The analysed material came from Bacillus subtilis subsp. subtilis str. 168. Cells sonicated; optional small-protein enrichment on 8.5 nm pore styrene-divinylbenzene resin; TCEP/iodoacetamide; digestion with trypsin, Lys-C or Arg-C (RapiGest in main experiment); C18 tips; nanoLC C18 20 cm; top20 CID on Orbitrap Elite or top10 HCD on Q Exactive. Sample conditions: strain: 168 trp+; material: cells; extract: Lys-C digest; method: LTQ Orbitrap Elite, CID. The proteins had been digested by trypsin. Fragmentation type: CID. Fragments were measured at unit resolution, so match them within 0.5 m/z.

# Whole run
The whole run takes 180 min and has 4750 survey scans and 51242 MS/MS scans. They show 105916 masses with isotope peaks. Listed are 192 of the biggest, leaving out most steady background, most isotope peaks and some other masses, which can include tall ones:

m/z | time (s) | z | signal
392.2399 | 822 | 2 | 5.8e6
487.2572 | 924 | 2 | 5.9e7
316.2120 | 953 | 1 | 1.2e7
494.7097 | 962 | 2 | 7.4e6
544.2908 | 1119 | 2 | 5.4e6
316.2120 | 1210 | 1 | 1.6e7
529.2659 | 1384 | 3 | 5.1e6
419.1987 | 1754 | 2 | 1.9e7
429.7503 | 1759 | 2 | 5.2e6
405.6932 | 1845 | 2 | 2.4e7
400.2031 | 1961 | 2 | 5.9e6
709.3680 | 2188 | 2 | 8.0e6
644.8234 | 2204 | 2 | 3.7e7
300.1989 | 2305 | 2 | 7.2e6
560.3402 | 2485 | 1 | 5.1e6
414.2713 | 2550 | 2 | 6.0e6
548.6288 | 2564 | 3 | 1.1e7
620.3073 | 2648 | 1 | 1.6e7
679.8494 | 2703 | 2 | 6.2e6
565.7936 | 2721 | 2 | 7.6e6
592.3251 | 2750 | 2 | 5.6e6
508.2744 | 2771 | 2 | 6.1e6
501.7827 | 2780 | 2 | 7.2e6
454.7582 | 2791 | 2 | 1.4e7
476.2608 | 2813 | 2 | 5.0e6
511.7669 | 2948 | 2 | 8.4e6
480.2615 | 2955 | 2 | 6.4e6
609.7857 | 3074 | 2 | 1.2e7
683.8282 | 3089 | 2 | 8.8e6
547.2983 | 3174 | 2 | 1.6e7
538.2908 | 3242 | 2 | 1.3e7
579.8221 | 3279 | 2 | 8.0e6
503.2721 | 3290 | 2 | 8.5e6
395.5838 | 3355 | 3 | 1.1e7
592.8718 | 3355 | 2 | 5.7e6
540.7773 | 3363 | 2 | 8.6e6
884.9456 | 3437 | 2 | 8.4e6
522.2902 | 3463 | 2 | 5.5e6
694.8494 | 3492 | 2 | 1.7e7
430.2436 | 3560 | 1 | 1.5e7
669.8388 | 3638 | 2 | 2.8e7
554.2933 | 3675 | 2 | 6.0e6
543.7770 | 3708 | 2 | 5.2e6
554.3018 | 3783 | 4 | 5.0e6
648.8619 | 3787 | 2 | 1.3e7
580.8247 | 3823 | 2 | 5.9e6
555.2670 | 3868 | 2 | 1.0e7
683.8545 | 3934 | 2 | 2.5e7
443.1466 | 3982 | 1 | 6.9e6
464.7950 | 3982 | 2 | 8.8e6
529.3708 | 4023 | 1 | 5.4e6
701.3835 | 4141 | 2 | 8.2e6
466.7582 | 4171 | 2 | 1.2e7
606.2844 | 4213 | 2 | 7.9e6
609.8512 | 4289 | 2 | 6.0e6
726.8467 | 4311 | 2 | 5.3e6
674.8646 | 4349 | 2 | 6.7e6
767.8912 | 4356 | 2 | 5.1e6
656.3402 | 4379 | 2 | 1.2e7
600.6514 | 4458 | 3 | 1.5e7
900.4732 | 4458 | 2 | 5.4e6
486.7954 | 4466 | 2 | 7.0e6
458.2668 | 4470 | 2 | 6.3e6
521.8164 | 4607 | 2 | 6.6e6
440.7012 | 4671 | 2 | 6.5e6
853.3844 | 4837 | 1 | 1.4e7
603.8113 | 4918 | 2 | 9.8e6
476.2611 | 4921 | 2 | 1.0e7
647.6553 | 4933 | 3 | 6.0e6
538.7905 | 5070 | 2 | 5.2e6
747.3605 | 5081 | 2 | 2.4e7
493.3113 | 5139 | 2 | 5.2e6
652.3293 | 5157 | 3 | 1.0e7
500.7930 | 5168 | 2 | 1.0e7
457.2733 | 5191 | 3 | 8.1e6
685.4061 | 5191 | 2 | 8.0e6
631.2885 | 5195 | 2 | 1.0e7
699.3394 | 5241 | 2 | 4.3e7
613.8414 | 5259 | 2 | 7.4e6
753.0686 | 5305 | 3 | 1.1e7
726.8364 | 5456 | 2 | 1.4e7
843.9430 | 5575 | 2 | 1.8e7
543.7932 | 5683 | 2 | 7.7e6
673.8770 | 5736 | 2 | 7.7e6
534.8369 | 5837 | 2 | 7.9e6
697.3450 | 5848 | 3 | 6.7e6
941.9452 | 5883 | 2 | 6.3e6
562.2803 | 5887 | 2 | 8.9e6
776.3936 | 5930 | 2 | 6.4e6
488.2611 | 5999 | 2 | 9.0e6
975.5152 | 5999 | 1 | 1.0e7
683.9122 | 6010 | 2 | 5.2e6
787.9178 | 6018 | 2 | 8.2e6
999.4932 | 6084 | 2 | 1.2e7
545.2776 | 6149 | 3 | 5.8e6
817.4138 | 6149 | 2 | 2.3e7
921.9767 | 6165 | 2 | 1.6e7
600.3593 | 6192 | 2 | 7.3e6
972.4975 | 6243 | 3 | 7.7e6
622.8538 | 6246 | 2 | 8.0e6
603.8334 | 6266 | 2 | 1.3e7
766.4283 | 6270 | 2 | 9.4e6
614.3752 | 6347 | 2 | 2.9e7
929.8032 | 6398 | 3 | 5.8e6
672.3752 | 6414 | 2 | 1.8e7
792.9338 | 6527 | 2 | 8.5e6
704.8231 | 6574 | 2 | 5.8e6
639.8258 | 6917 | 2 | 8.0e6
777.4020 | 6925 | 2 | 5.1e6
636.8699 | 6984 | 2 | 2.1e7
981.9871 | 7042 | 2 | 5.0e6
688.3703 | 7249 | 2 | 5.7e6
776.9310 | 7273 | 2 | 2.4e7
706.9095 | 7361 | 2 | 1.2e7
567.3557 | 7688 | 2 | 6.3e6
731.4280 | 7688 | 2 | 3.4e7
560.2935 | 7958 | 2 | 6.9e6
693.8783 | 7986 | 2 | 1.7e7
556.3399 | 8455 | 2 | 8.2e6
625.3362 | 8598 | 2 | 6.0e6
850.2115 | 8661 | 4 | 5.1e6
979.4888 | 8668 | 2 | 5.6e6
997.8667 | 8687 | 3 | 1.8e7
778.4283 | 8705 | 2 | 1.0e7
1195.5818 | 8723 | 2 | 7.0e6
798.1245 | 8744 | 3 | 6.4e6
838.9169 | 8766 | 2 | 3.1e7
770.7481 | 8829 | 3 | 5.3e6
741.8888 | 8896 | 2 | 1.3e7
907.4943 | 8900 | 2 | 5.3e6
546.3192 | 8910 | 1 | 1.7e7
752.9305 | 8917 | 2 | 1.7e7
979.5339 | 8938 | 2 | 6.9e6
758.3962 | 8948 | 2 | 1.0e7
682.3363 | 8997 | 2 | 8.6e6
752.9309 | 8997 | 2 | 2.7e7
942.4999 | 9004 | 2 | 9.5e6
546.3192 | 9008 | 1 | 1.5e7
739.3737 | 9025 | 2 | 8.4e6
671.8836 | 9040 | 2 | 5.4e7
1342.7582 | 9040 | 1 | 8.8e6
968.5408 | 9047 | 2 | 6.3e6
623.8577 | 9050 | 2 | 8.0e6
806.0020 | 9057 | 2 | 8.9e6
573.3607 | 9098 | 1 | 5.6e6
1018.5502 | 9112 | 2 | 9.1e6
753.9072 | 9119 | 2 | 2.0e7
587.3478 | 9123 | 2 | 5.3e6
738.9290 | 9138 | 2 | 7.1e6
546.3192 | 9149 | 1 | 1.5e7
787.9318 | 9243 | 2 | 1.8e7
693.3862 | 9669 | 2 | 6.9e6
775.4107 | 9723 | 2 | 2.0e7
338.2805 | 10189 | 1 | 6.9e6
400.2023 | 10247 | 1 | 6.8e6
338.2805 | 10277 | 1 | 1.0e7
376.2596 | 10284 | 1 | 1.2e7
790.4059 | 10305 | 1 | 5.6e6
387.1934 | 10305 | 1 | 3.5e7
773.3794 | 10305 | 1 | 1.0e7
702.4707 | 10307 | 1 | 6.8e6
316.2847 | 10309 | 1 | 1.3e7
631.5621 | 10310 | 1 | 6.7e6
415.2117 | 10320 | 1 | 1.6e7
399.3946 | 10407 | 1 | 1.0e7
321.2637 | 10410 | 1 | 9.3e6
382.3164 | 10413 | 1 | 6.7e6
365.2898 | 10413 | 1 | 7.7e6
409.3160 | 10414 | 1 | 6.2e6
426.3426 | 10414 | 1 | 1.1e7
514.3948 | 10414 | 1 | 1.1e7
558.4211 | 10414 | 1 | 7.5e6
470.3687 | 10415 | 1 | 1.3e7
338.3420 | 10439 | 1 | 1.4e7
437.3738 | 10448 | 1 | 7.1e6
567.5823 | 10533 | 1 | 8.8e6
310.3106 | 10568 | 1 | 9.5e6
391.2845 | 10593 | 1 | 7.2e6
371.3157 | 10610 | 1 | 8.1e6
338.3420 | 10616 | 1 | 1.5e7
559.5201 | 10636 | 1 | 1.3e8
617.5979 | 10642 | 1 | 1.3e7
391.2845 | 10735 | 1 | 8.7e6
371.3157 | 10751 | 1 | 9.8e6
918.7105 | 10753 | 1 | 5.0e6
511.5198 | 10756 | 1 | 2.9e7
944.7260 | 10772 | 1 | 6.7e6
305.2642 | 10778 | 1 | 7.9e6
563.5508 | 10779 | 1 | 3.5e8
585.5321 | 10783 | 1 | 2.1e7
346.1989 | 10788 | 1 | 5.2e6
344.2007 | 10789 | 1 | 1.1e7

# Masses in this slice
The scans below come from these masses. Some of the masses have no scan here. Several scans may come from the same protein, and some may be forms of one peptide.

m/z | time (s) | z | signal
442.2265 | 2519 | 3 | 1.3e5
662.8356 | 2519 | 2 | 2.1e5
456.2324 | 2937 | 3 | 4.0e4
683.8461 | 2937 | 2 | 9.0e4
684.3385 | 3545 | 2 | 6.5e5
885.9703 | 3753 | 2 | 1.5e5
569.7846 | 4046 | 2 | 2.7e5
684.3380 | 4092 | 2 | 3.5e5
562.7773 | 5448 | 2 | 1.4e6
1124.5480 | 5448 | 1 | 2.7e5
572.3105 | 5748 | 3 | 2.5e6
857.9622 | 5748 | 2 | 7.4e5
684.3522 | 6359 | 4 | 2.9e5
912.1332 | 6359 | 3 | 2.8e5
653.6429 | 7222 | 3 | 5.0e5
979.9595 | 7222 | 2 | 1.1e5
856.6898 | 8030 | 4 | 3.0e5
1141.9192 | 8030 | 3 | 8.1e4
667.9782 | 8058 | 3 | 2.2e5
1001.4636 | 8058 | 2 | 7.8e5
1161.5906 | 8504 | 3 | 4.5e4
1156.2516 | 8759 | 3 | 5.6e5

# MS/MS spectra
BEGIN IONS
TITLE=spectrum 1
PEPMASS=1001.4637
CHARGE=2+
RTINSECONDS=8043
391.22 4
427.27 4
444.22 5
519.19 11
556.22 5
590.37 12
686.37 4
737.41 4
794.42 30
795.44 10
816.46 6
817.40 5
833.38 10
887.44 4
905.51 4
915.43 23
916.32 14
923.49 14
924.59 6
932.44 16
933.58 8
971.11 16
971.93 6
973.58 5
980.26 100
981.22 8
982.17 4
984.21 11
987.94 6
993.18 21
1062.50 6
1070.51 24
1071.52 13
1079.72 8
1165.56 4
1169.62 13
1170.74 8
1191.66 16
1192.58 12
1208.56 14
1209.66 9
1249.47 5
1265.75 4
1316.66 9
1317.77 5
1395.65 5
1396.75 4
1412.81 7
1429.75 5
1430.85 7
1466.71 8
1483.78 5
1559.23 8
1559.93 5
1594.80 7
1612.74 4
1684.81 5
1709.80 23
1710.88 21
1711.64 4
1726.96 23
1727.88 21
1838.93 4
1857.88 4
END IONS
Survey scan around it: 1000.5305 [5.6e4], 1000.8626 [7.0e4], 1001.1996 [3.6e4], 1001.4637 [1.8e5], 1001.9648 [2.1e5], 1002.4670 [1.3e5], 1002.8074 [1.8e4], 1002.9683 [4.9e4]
Peaks accounted for: y3 = 391.22, b3-NH3 = 427.27, y5 = 519.19, b4-NH3 = 556.22, y6 = 590.37, b5 = 686.37, y7 = 737.41, y8 = 794.42, y8 13C = 795.44, b6-NH3 = 816.46, b6 = 833.38, y9-H2O = 905.51, b7-NH3 = 915.43, b7-NH3 13C = 916.32, y9 = 923.49, y9 13C = 924.59, b7 = 932.44, b7 13C = 933.58, b8-NH3 = 1062.50, y10 = 1070.51, y10 13C = 1071.52, b8 = 1079.72, y11 = 1169.62, y11 13C = 1170.74, b9-NH3 = 1191.66, b9-NH3 13C = 1192.58, b9 = 1208.56, b9 13C = 1209.66, b10 = 1265.75, y12 = 1316.66, y12 13C = 1317.77, b11-NH3 = 1395.65, b11-NH3 13C = 1396.75, y13 = 1429.75, b12-NH3 = 1466.71, b12 = 1483.78, b14-NH3 = 1594.80, b15-NH3 = 1709.80, b15-NH3 13C = 1710.88, b15 = 1726.96, b15 13C = 1727.88, b16-NH3 = 1838.93
Proposed sequence: (carb)-ERDELFVFEGFAGADEK (confidence 0.90)
From: Phosphoenolpyruvate carboxykinase (ATP) (pckA, P54418)

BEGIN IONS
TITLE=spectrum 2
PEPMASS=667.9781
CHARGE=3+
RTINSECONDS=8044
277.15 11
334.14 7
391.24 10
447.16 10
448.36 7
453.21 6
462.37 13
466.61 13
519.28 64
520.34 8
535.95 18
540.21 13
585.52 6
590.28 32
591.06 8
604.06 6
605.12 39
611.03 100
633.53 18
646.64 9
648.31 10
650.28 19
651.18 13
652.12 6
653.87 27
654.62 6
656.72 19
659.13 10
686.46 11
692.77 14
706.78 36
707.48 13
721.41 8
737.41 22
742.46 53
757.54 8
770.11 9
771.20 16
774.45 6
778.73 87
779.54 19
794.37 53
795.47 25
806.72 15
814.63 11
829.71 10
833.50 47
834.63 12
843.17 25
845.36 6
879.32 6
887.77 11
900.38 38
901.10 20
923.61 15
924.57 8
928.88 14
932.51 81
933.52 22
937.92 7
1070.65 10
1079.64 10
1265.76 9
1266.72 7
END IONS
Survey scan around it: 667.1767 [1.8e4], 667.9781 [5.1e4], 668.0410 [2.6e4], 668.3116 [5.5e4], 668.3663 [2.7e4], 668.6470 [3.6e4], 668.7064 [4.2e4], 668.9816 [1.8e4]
The same neutral mass as scan 1, in a different charge state and at about the same time. Recurring here: that scan's b10, y3, y5, y6, y7, y8, y9 and y10.
Peaks accounted for: y3 = 391.24, y9-H2O²⁺ = 453.21, y4 or y9²⁺ = 462.37, y5 = 519.28, y5 13C = 520.34, y10²⁺ = 535.95, b8²⁺ = 540.21, y11²⁺ = 585.52, y6 = 590.28, b9²⁺ = 605.12, y16³⁺ = 611.03, b10²⁺ = 633.53, y12²⁺ = 659.13, b5 = 686.46, b11²⁺ = 706.78, y7 = 737.41, b12²⁺ = 742.46, b13²⁺ or y14-H2O²⁺ = 771.20, y8 = 794.37, y8 13C = 795.47, b14²⁺ = 806.72, b6 = 833.50, b6 13C = 834.63, y9 = 923.61, y9 13C = 924.57, b16²⁺ = 928.88, b7 = 932.51, b7 13C = 933.52, y10 = 1070.65, b8 = 1079.64, b10 = 1265.76, b10 13C = 1266.72
Proposed sequence: (carb)-ERDELFVFEGFAGADEK (confidence 0.60)
From: Phosphoenolpyruvate carboxykinase (ATP) (pckA, P54418), if the peptide is right

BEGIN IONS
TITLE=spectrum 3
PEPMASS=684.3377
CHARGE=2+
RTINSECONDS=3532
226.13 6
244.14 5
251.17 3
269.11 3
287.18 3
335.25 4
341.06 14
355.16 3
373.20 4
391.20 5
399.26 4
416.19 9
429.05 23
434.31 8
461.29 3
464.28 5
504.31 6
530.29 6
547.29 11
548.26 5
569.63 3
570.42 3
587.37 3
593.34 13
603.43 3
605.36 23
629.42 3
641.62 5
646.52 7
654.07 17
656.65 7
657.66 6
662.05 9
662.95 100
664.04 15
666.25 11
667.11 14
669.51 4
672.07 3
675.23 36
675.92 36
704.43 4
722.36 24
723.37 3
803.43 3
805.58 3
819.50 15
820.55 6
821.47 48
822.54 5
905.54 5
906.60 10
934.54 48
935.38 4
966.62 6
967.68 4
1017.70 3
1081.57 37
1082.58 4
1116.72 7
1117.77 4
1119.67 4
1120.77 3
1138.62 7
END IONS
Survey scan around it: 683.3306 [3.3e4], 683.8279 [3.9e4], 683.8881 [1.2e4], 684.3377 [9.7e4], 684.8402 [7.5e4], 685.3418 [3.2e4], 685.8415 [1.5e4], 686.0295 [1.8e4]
Peaks accounted for: b2-H2O = 269.11, b2 = 287.18, y3 = 335.25, b3-H2O = 416.19, b3 = 434.31, y4 = 464.28, b4-NH3 = 530.29, b4 = 547.29, b4 13C = 548.26, y5 = 593.34, y10²⁺ = 605.36, b5-NH3 = 629.42, b5 = 646.52, p-H2O²⁺ = 675.23, y6-H2O = 704.43, y6 = 722.36, y6 13C = 723.37, y7-H2O = 803.43, y7 = 821.47, y7 13C = 822.54, y8 = 934.54, y8 13C = 935.38, y9 = 1081.57, y9 13C = 1082.58
Proposed sequence: (carb)-DKFIVEEESTK (confidence 0.75)
From: Phosphoenolpyruvate carboxykinase (ATP) (pckA, P54418), if the peptide is right

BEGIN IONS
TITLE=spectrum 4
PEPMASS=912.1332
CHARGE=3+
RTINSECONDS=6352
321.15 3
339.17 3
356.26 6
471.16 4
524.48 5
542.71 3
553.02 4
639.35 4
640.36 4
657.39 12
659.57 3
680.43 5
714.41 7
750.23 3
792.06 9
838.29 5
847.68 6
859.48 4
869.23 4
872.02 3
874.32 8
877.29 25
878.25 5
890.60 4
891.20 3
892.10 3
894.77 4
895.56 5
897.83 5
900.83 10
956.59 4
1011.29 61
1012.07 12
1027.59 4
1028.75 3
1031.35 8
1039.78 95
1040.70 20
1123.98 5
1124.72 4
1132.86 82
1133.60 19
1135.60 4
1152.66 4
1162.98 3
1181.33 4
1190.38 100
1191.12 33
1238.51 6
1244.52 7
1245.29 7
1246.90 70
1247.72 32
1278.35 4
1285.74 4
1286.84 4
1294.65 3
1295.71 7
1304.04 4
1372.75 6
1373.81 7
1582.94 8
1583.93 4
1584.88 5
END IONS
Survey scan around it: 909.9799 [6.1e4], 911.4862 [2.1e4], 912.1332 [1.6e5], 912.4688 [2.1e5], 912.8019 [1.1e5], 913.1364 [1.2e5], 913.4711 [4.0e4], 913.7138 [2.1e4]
Peaks accounted for: b3-NH3 = 339.17, b3 = 356.26, b4 = 471.16, y4 = 524.48, b5-H2O = 639.35, b5-NH3 = 640.36, b5 = 657.39, y5 = 680.43, b6 = 714.41, y13²⁺ = 792.06, y22³⁺ = 874.32, y7 = 956.59, y17²⁺ = 1011.29, y8 = 1027.59, y18²⁺ = 1039.78, y19²⁺ = 1132.86, b10-NH3 = 1135.60, b10 = 1152.66, y20²⁺ = 1190.38, y21²⁺ = 1246.90, y10 = 1285.74, b22²⁺ = 1294.65, y11 = 1372.75, y13 = 1582.94, y13 13C = 1583.93
Proposed sequence: NKIDWGPVNQPISEEAFERLYTK (confidence 0.99)
From: Phosphoenolpyruvate carboxykinase (ATP) (pckA, P54418)

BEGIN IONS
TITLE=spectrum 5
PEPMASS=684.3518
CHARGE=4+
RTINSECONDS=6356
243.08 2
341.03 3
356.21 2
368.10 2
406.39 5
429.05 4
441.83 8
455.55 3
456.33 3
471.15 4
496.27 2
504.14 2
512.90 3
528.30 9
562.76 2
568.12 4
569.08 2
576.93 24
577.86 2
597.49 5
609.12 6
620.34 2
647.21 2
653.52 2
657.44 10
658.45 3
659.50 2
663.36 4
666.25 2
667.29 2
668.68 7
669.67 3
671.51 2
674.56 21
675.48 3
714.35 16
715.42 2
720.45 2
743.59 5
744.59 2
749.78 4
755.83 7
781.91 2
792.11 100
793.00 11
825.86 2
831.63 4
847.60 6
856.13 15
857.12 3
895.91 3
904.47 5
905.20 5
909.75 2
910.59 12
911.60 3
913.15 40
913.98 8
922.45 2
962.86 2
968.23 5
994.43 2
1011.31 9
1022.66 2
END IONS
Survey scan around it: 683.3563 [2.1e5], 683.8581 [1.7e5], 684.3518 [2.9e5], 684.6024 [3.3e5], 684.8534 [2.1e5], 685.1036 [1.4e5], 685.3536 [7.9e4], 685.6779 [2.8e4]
Same neutral mass as scan 4, in a different charge state and at about the same time. Recurring here: scan 4's b3, b4, b5, b6, y13²⁺ and y17²⁺.
Peaks accounted for: b2 = 243.08, b3 = 356.21, b4 = 471.15, y13³⁺ = 528.30, b10²⁺ = 576.93, b5 = 657.44, b5 13C = 658.45, y17³⁺ = 674.56, b6 = 714.35, b6 13C = 715.42, y12²⁺ = 743.59, y13²⁺ = 792.11, y14²⁺ = 856.13, b8 = 910.59, b8 13C = 911.60, y15²⁺ = 913.15, y17²⁺ = 1011.31
Proposed sequence: NKIDWGPVNQPISEEAFERLYTK (confidence 0.99)
From: Phosphoenolpyruvate carboxykinase (ATP) (pckA, P54418)

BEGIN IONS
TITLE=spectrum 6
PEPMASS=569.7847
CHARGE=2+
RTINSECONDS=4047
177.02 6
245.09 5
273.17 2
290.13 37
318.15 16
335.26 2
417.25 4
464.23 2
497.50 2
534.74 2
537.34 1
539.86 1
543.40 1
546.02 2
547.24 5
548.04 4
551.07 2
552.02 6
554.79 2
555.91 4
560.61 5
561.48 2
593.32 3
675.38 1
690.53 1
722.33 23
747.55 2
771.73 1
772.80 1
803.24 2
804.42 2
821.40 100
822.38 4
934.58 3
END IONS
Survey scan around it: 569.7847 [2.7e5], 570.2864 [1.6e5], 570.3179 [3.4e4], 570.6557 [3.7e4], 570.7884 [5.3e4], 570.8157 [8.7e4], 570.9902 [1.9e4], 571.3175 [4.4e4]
Peaks accounted for: a1 = 177.02, a2 = 290.13, b2 = 318.15, b3 = 417.25, y5 = 593.32, b5 = 675.38, y6 = 722.33, y7 = 821.40, y7 13C = 822.38, y8 = 934.58
Proposed sequence: (cam)-FIVEEESTK (confidence 0.80)
From: Phosphoenolpyruvate carboxykinase (ATP) (pckA, P54418), if the peptide is right

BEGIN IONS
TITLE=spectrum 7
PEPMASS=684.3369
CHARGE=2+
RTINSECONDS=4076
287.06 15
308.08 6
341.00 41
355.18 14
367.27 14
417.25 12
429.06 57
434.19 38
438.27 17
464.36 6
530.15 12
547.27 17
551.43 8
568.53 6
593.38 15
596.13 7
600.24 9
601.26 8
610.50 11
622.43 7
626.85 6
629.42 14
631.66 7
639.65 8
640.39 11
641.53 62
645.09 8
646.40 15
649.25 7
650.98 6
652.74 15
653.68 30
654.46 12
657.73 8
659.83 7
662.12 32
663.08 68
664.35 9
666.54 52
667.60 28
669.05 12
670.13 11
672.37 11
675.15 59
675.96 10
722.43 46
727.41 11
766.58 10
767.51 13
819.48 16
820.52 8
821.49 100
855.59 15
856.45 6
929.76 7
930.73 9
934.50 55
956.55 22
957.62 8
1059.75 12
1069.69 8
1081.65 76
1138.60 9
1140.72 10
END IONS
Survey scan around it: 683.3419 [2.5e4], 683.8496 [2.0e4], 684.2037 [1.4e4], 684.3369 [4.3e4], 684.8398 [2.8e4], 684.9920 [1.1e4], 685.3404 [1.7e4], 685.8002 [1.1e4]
Peaks accounted for: b2 = 287.06, b3-NH3 = 417.25, b3 = 434.19, y4 = 464.36, b4-NH3 = 530.15, b4 = 547.27, y5 = 593.38, y10²⁺ = 626.85, b5-NH3 = 629.42, b5 = 646.40, p-H2O²⁺ = 675.15, y6 = 722.43, y7 = 821.49, y8 = 934.50, y9 = 1081.65
Proposed sequence: DK(carb)FIVEEESTK (confidence 0.80); else (carb)-DKFIVEEESTK (confidence 0.10)
These differ only in where the modification sits.
From: Phosphoenolpyruvate carboxykinase (ATP) (pckA, P54418)

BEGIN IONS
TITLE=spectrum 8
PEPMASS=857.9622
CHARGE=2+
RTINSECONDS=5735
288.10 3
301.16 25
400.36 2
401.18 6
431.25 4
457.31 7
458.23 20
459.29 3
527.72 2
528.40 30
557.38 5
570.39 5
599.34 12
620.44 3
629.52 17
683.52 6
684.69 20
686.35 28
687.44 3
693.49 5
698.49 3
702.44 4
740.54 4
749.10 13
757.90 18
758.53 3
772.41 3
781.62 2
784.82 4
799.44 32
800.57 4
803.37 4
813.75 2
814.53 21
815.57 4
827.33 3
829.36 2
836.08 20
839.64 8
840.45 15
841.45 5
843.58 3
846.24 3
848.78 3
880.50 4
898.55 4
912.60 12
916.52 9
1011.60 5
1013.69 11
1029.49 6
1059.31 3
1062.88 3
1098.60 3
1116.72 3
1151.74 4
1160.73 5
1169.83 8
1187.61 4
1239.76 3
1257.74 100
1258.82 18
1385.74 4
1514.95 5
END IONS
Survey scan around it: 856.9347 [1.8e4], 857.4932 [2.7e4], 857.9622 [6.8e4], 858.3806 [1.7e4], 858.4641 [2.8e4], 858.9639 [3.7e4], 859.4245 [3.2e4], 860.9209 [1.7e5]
Peaks accounted for: y7²⁺ = 400.36, y3 = 431.25, b4 = 458.23, b4 13C = 459.29, y4 = 528.40, y5 = 599.34, y11²⁺ = 629.52, y12-H2O²⁺ = 684.69, y6 = 686.35, y6 13C = 687.44, y12²⁺ = 693.49, b6 = 702.44, y13-H2O²⁺ = 749.10, y13²⁺ = 757.90, y7 = 799.44, y7 13C = 800.57, b7 = 803.37, b8-H2O = 898.55, y8 = 912.60, b8 = 916.52, b9-H2O = 1011.60, y9 = 1013.69, b9 = 1029.49, b10-H2O = 1098.60, b10 = 1116.72, y10 = 1160.73, b11 = 1187.61, y11-H2O = 1239.76, y11 = 1257.74, y11 13C = 1258.82, y12 = 1385.74, y13 = 1514.95
Proposed sequence: TVEQPFTILSAPHFK (confidence 0.99)
From: Phosphoenolpyruvate carboxykinase (ATP) (pckA, P54418)

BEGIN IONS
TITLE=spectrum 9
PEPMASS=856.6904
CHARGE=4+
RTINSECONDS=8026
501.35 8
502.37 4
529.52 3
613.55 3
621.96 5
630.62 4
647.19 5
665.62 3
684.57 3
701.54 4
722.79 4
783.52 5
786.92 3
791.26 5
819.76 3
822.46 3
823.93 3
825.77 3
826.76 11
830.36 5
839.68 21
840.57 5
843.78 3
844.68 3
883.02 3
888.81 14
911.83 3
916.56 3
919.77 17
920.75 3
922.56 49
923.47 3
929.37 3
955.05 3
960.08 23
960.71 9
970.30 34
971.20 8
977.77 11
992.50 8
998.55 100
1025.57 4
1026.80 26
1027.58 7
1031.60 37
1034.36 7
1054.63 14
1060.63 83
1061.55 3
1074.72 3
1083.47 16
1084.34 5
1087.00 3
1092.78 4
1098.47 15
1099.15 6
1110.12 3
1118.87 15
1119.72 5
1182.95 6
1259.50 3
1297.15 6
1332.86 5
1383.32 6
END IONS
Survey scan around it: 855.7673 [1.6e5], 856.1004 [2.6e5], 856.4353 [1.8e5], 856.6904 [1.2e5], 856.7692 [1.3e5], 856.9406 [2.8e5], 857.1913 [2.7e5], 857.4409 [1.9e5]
Peaks accounted for: y22³⁺ = 826.76, y15²⁺ = 839.68, y24³⁺ = 888.81, y16²⁺ = 919.77, b17²⁺ or y25³⁺ = 922.56, y26³⁺ = 960.08, y9 = 960.71, y17²⁺ = 970.30, y27-H2O³⁺ = 992.50, y27³⁺ = 998.55, y18²⁺ = 1026.80, y28³⁺ = 1031.60, b10 = 1060.63, b10 13C = 1061.55, y10 = 1074.72, y19²⁺ = 1083.47, y30³⁺ or b20-H2O²⁺ = 1098.47, y20²⁺ = 1118.87, y21²⁺ = 1182.95
Proposed sequence: MNSVDLTADLQALLTC(cam)PNVRHNLSAAQLTEK (confidence 0.99)
From: Phosphoenolpyruvate carboxykinase (ATP) (pckA, P54418)

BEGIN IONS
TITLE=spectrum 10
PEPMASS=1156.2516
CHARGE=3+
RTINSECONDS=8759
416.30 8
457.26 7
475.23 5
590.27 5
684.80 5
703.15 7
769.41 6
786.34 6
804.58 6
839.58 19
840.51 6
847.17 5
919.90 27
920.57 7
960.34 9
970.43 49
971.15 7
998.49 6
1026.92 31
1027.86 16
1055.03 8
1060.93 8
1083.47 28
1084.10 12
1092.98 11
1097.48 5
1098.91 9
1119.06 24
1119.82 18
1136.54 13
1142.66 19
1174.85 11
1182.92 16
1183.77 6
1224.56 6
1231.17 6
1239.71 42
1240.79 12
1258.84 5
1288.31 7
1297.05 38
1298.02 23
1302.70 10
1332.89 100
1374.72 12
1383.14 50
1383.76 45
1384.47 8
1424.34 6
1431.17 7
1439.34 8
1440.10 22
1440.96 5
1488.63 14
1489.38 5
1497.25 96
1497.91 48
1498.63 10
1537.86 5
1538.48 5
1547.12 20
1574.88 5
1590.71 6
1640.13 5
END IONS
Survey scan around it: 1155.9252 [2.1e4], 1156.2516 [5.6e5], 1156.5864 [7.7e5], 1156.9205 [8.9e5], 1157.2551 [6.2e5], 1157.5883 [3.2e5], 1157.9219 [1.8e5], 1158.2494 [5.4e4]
Compared with scan 9, this peptide measures about 43.00 Da heavier. Recurring here: scan 9's y15²⁺, y16²⁺, y17²⁺, y18²⁺, y19²⁺, y20²⁺, y21²⁺ and y27³⁺.
Peaks accounted for: b4-H2O = 457.26, b4 = 475.23, b5 = 590.27, b6 = 703.15, b7-H2O = 786.34, b7 = 804.58, y15²⁺ = 839.58, y16²⁺ = 919.90, y9 = 960.34, y17²⁺ = 970.43, y27³⁺ = 998.49, y18²⁺ = 1026.92, y19²⁺ = 1083.47, y20²⁺ = 1119.06, y21²⁺ = 1182.92, y23²⁺ = 1297.05, b12 = 1302.70, y25²⁺ = 1383.14, y26²⁺ = 1439.34, y27²⁺ = 1497.25
Proposed sequence: (carb)-MNSVDLTADLQALLTC(cam)PNVRHNLSAAQLTEK (confidence 0.85)
From: Phosphoenolpyruvate carboxykinase (ATP) (pckA, P54418)

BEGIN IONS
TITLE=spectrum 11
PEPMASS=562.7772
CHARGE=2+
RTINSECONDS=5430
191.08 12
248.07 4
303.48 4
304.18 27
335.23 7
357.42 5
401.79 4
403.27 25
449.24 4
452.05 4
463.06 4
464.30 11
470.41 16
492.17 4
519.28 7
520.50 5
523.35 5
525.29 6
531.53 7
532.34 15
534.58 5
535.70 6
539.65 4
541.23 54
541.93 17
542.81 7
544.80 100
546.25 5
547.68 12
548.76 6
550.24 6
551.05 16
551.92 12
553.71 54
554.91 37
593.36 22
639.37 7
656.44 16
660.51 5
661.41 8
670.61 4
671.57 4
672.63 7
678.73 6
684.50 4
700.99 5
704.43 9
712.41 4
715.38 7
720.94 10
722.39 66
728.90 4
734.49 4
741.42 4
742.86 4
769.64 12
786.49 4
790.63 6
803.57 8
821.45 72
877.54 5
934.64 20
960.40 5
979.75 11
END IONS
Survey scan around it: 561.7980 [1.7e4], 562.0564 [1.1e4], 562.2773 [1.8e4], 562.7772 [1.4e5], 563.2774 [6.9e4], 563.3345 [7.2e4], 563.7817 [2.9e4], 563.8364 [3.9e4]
Peaks accounted for: b1 = 191.08, b2 = 304.18, y3 = 335.23, b3 = 403.27, y4 = 464.30, b4 = 532.34, p-H2O²⁺ = 553.71, y5 = 593.36, b5 = 661.41, y6-H2O = 704.43, y6 = 722.39, y7 = 821.45, b7 = 877.54, y8 = 934.64, b8-H2O = 960.40
Proposed sequence: (carb)-FIVEEESTK (confidence 0.85)
From: Phosphoenolpyruvate carboxykinase (ATP) (pckA, P54418)

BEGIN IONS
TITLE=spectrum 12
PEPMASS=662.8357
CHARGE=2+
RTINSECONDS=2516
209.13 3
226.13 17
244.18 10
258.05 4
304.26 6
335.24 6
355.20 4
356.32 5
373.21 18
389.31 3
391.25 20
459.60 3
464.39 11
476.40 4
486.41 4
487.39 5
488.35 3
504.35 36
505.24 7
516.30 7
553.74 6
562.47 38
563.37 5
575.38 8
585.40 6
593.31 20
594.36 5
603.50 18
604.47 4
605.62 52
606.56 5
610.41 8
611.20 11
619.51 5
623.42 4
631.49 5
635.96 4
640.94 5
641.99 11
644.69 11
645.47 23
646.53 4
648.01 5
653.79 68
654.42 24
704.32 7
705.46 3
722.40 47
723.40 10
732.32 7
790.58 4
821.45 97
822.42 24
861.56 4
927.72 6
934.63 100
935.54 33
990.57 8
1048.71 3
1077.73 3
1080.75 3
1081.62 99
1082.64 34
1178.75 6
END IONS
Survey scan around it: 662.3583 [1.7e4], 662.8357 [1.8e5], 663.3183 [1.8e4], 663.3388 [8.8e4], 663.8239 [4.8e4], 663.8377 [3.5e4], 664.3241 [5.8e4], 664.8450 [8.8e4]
Compared with scan 11, the neutral mass is about 200.12 Da heavier. The peaks in common include scan 11's y3, y4, y5, y6, y7 and y8. Shifted by that mass: scan 11's b1 to 391.25 (b3 here), b2 to 504.35 (b4 here), b3 to 603.50 (b5 here), b4 to 732.32 (b6 here), b5 to 861.56 (b7 here).
Peaks accounted for: b2-H2O = 226.13, b2 = 244.18, y3 = 335.24, b3-H2O = 373.21, b3 = 391.25, y4 = 464.39, a4 = 476.40, b4-H2O = 486.41, b4-NH3 = 487.39, b4 = 504.35, b4 13C = 505.24, y5-H2O = 575.38, b5-H2O = 585.40, y5 = 593.31, y5 13C = 594.36, b5 = 603.50, b5 13C = 604.47, y10²⁺ = 605.62, p-H2O²⁺ = 653.79, y6 = 722.40, y6 13C = 723.40, b6 = 732.32, y7 = 821.45, y7 13C = 822.42, b7 = 861.56, y8 = 934.63, y8 13C = 935.54, b8 = 990.57, y9 = 1081.62, y9 13C = 1082.64, b10 = 1178.75
Proposed sequence: DKFIVEEESTK (confidence 0.99)
From: Phosphoenolpyruvate carboxykinase (ATP) (pckA, P54418)

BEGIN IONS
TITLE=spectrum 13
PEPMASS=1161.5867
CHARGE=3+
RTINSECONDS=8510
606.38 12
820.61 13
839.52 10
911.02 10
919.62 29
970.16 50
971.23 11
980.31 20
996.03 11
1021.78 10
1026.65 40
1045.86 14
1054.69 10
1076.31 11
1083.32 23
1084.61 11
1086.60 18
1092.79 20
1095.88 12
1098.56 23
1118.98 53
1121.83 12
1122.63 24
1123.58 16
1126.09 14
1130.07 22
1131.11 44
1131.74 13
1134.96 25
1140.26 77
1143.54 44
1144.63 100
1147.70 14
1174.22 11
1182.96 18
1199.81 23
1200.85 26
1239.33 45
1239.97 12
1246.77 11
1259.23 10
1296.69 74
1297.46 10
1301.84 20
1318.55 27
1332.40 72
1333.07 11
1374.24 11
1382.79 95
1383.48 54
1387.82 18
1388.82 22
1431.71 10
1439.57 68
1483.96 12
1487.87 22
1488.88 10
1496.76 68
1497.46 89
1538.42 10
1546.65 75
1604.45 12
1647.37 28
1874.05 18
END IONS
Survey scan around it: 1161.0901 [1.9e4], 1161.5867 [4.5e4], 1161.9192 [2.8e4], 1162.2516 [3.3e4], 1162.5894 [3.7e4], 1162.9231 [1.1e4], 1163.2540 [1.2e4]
Relative to scan 10, this peptide measures about 16.01 Da heavier. The peaks in common include scan 10's y18²⁺, y19²⁺, y20²⁺, y21²⁺, y23²⁺, y25²⁺, y26²⁺ and y27²⁺.
Peaks accounted for: b5 or y11²⁺ = 606.38, y15²⁺ = 839.52, y16²⁺ = 919.62, y17²⁺ = 970.16, y18²⁺ = 1026.65, y19²⁺ = 1083.32, y30³⁺ = 1098.56, y20²⁺ = 1118.98, y21²⁺ = 1182.96, y22²⁺ = 1239.33, y23²⁺ = 1296.69, b12 or b23²⁺ = 1318.55, y24²⁺ = 1332.40, y25²⁺ = 1382.79, b25-H2O²⁺ = 1388.82, b13 = 1431.71, y26²⁺ = 1439.57, y27²⁺ = 1496.76, b27²⁺ = 1497.46, y28²⁺ = 1546.65, b29²⁺ = 1604.45
Proposed sequence: (carb)-M(ox)NSVDLTADLQALLTC(cam)PNVRHNLSAAQLTEK (confidence 0.70)
From: Phosphoenolpyruvate carboxykinase (ATP) (pckA, P54418), if the peptide is right

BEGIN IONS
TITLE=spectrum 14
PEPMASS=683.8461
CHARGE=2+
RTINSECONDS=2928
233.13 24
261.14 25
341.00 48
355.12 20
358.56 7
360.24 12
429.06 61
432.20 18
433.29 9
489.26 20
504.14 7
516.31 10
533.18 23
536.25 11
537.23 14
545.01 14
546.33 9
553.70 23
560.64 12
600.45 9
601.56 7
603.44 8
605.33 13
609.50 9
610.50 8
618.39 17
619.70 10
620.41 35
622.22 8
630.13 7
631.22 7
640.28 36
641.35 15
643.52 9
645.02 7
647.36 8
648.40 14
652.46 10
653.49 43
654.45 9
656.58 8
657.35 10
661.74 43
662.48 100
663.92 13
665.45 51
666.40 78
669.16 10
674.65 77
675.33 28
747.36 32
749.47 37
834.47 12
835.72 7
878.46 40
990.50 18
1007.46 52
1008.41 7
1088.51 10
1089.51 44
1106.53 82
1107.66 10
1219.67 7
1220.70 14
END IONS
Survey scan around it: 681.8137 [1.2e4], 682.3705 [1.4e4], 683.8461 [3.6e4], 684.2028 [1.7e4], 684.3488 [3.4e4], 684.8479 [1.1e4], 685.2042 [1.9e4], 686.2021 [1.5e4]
Peaks accounted for: a2 = 233.13, y2 or b2 = 261.14, b3 = 360.24, y3 = 432.20, b4 = 489.26, y8²⁺ = 504.14, y4-NH3 = 516.31, y4 = 533.18, y9²⁺ or b9²⁺ = 553.70, b5 = 618.39, y5 = 620.41, p-H2O²⁺ = 674.65, b6 = 747.36, y6 = 749.47, b7 = 834.47, y7 = 878.46, y8 = 1007.46, y8 13C = 1008.41, b9-H2O or y9-H2O = 1088.51, b9-NH3 or y9-NH3 = 1089.51, y9 = 1106.53, y9 13C = 1107.66, y10 = 1219.67, b10 = 1220.70
Proposed sequence: FIVEEESTK(carb)NK (confidence 0.85)
From: Phosphoenolpyruvate carboxykinase (ATP) (pckA, P54418)

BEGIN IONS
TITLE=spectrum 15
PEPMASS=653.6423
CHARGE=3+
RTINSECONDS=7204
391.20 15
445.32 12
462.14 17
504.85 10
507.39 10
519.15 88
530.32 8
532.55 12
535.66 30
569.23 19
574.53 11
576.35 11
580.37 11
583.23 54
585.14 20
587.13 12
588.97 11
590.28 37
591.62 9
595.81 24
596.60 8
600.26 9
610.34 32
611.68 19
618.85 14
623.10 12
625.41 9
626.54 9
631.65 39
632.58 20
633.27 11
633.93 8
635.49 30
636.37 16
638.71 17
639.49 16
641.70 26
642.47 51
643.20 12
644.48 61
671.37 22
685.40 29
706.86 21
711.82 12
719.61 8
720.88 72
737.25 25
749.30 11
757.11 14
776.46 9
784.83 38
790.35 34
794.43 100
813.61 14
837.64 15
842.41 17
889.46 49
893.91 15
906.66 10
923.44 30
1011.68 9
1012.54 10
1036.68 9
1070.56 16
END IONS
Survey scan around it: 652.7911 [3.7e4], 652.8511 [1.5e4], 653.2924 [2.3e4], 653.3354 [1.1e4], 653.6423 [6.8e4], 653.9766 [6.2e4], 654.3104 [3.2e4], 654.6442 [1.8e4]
Relative to scan 1, this peptide measures about 43.01 Da lighter. Recurring here: that scan's y3, y5, y6, y7, y8, y9 and y10. Moved by the same mass: that scan's b6 to 790.35, b7 to 889.46.
Peaks accounted for: y3 = 391.20, y4 or y9²⁺ = 462.14, y5 = 519.15, b4 = 530.32, y10²⁺ = 535.66, b9²⁺ = 583.23, y6 = 590.28, b11²⁺ = 685.40, b12²⁺ = 720.88, y7 = 737.25, b13²⁺ = 749.30, b14²⁺ = 784.83, b6 = 790.35, y8 = 794.43, y15²⁺ = 837.64, b15²⁺ = 842.41, b7 = 889.46, y9 = 923.44, y10 = 1070.56
Proposed sequence: ERDELFVFEGFAGADEK (confidence 0.99)
From: Phosphoenolpyruvate carboxykinase (ATP) (pckA, P54418)

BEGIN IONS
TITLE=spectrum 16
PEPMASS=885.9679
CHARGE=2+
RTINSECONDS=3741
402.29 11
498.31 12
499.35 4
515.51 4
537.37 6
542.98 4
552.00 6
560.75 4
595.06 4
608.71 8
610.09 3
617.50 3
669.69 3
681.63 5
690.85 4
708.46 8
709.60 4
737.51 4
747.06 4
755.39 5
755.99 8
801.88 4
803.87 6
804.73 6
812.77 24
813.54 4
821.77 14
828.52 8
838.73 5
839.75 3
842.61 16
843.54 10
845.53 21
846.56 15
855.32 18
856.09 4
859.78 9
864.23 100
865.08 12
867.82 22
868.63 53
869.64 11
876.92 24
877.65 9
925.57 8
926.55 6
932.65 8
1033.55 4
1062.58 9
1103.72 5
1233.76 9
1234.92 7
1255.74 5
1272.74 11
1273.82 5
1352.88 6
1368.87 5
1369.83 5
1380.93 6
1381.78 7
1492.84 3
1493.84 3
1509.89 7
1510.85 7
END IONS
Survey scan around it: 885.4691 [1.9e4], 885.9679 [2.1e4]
Peaks accounted for: no assignments
Proposed sequence: no reliable match

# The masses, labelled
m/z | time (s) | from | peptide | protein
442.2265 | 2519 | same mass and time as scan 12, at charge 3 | DKFIVEEESTK | pckA
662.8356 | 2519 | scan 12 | DKFIVEEESTK | pckA
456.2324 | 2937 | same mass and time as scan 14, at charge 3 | FIVEEESTK(carb)NK | pckA
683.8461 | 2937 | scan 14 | FIVEEESTK(carb)NK | pckA
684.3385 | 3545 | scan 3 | (carb)-DKFIVEEESTK (uncertain) | pckA, if the peptide is right
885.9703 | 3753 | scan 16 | unknown | -
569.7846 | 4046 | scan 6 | (cam)-FIVEEESTK (uncertain) | pckA, if the peptide is right
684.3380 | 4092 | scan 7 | DK(carb)FIVEEESTK (site uncertain) | pckA
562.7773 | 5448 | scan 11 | (carb)-FIVEEESTK | pckA
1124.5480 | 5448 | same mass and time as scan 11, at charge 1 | (carb)-FIVEEESTK | pckA
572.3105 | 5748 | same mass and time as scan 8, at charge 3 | TVEQPFTILSAPHFK | pckA
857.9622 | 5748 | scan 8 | TVEQPFTILSAPHFK | pckA
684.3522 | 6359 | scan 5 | NKIDWGPVNQPISEEAFERLYTK | pckA
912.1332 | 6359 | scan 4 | NKIDWGPVNQPISEEAFERLYTK | pckA
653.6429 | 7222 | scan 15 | ERDELFVFEGFAGADEK | pckA
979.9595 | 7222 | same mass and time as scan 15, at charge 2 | ERDELFVFEGFAGADEK | pckA
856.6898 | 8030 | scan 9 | MNSVDLTADLQALLTC(cam)PNVRHNLSAAQLTEK | pckA
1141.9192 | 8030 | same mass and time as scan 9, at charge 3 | MNSVDLTADLQALLTC(cam)PNVRHNLSAAQLTEK | pckA
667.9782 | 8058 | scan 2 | (carb)-ERDELFVFEGFAGADEK (uncertain) | pckA, if the peptide is right
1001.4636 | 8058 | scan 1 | (carb)-ERDELFVFEGFAGADEK | pckA
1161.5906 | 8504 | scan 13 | (carb)-M(ox)NSVDLTADLQALLTC(cam)PNVRHNLSAAQLTEK (uncertain) | pckA, if the peptide is right
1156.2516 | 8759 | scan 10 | (carb)-MNSVDLTADLQALLTC(cam)PNVRHNLSAAQLTEK | pckA

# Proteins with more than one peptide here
- Scans 1, 4, 5, 7, 8, 9, 10, 11, 12, 14 and 15: 7 peptides of Phosphoenolpyruvate carboxykinase (ATP) (pckA, P54418). These scans cover residues 1-31, 60-93, 100-116 and 148-162 of its 527 residues. Scans 2, 3, 6 and 13 may belong here too.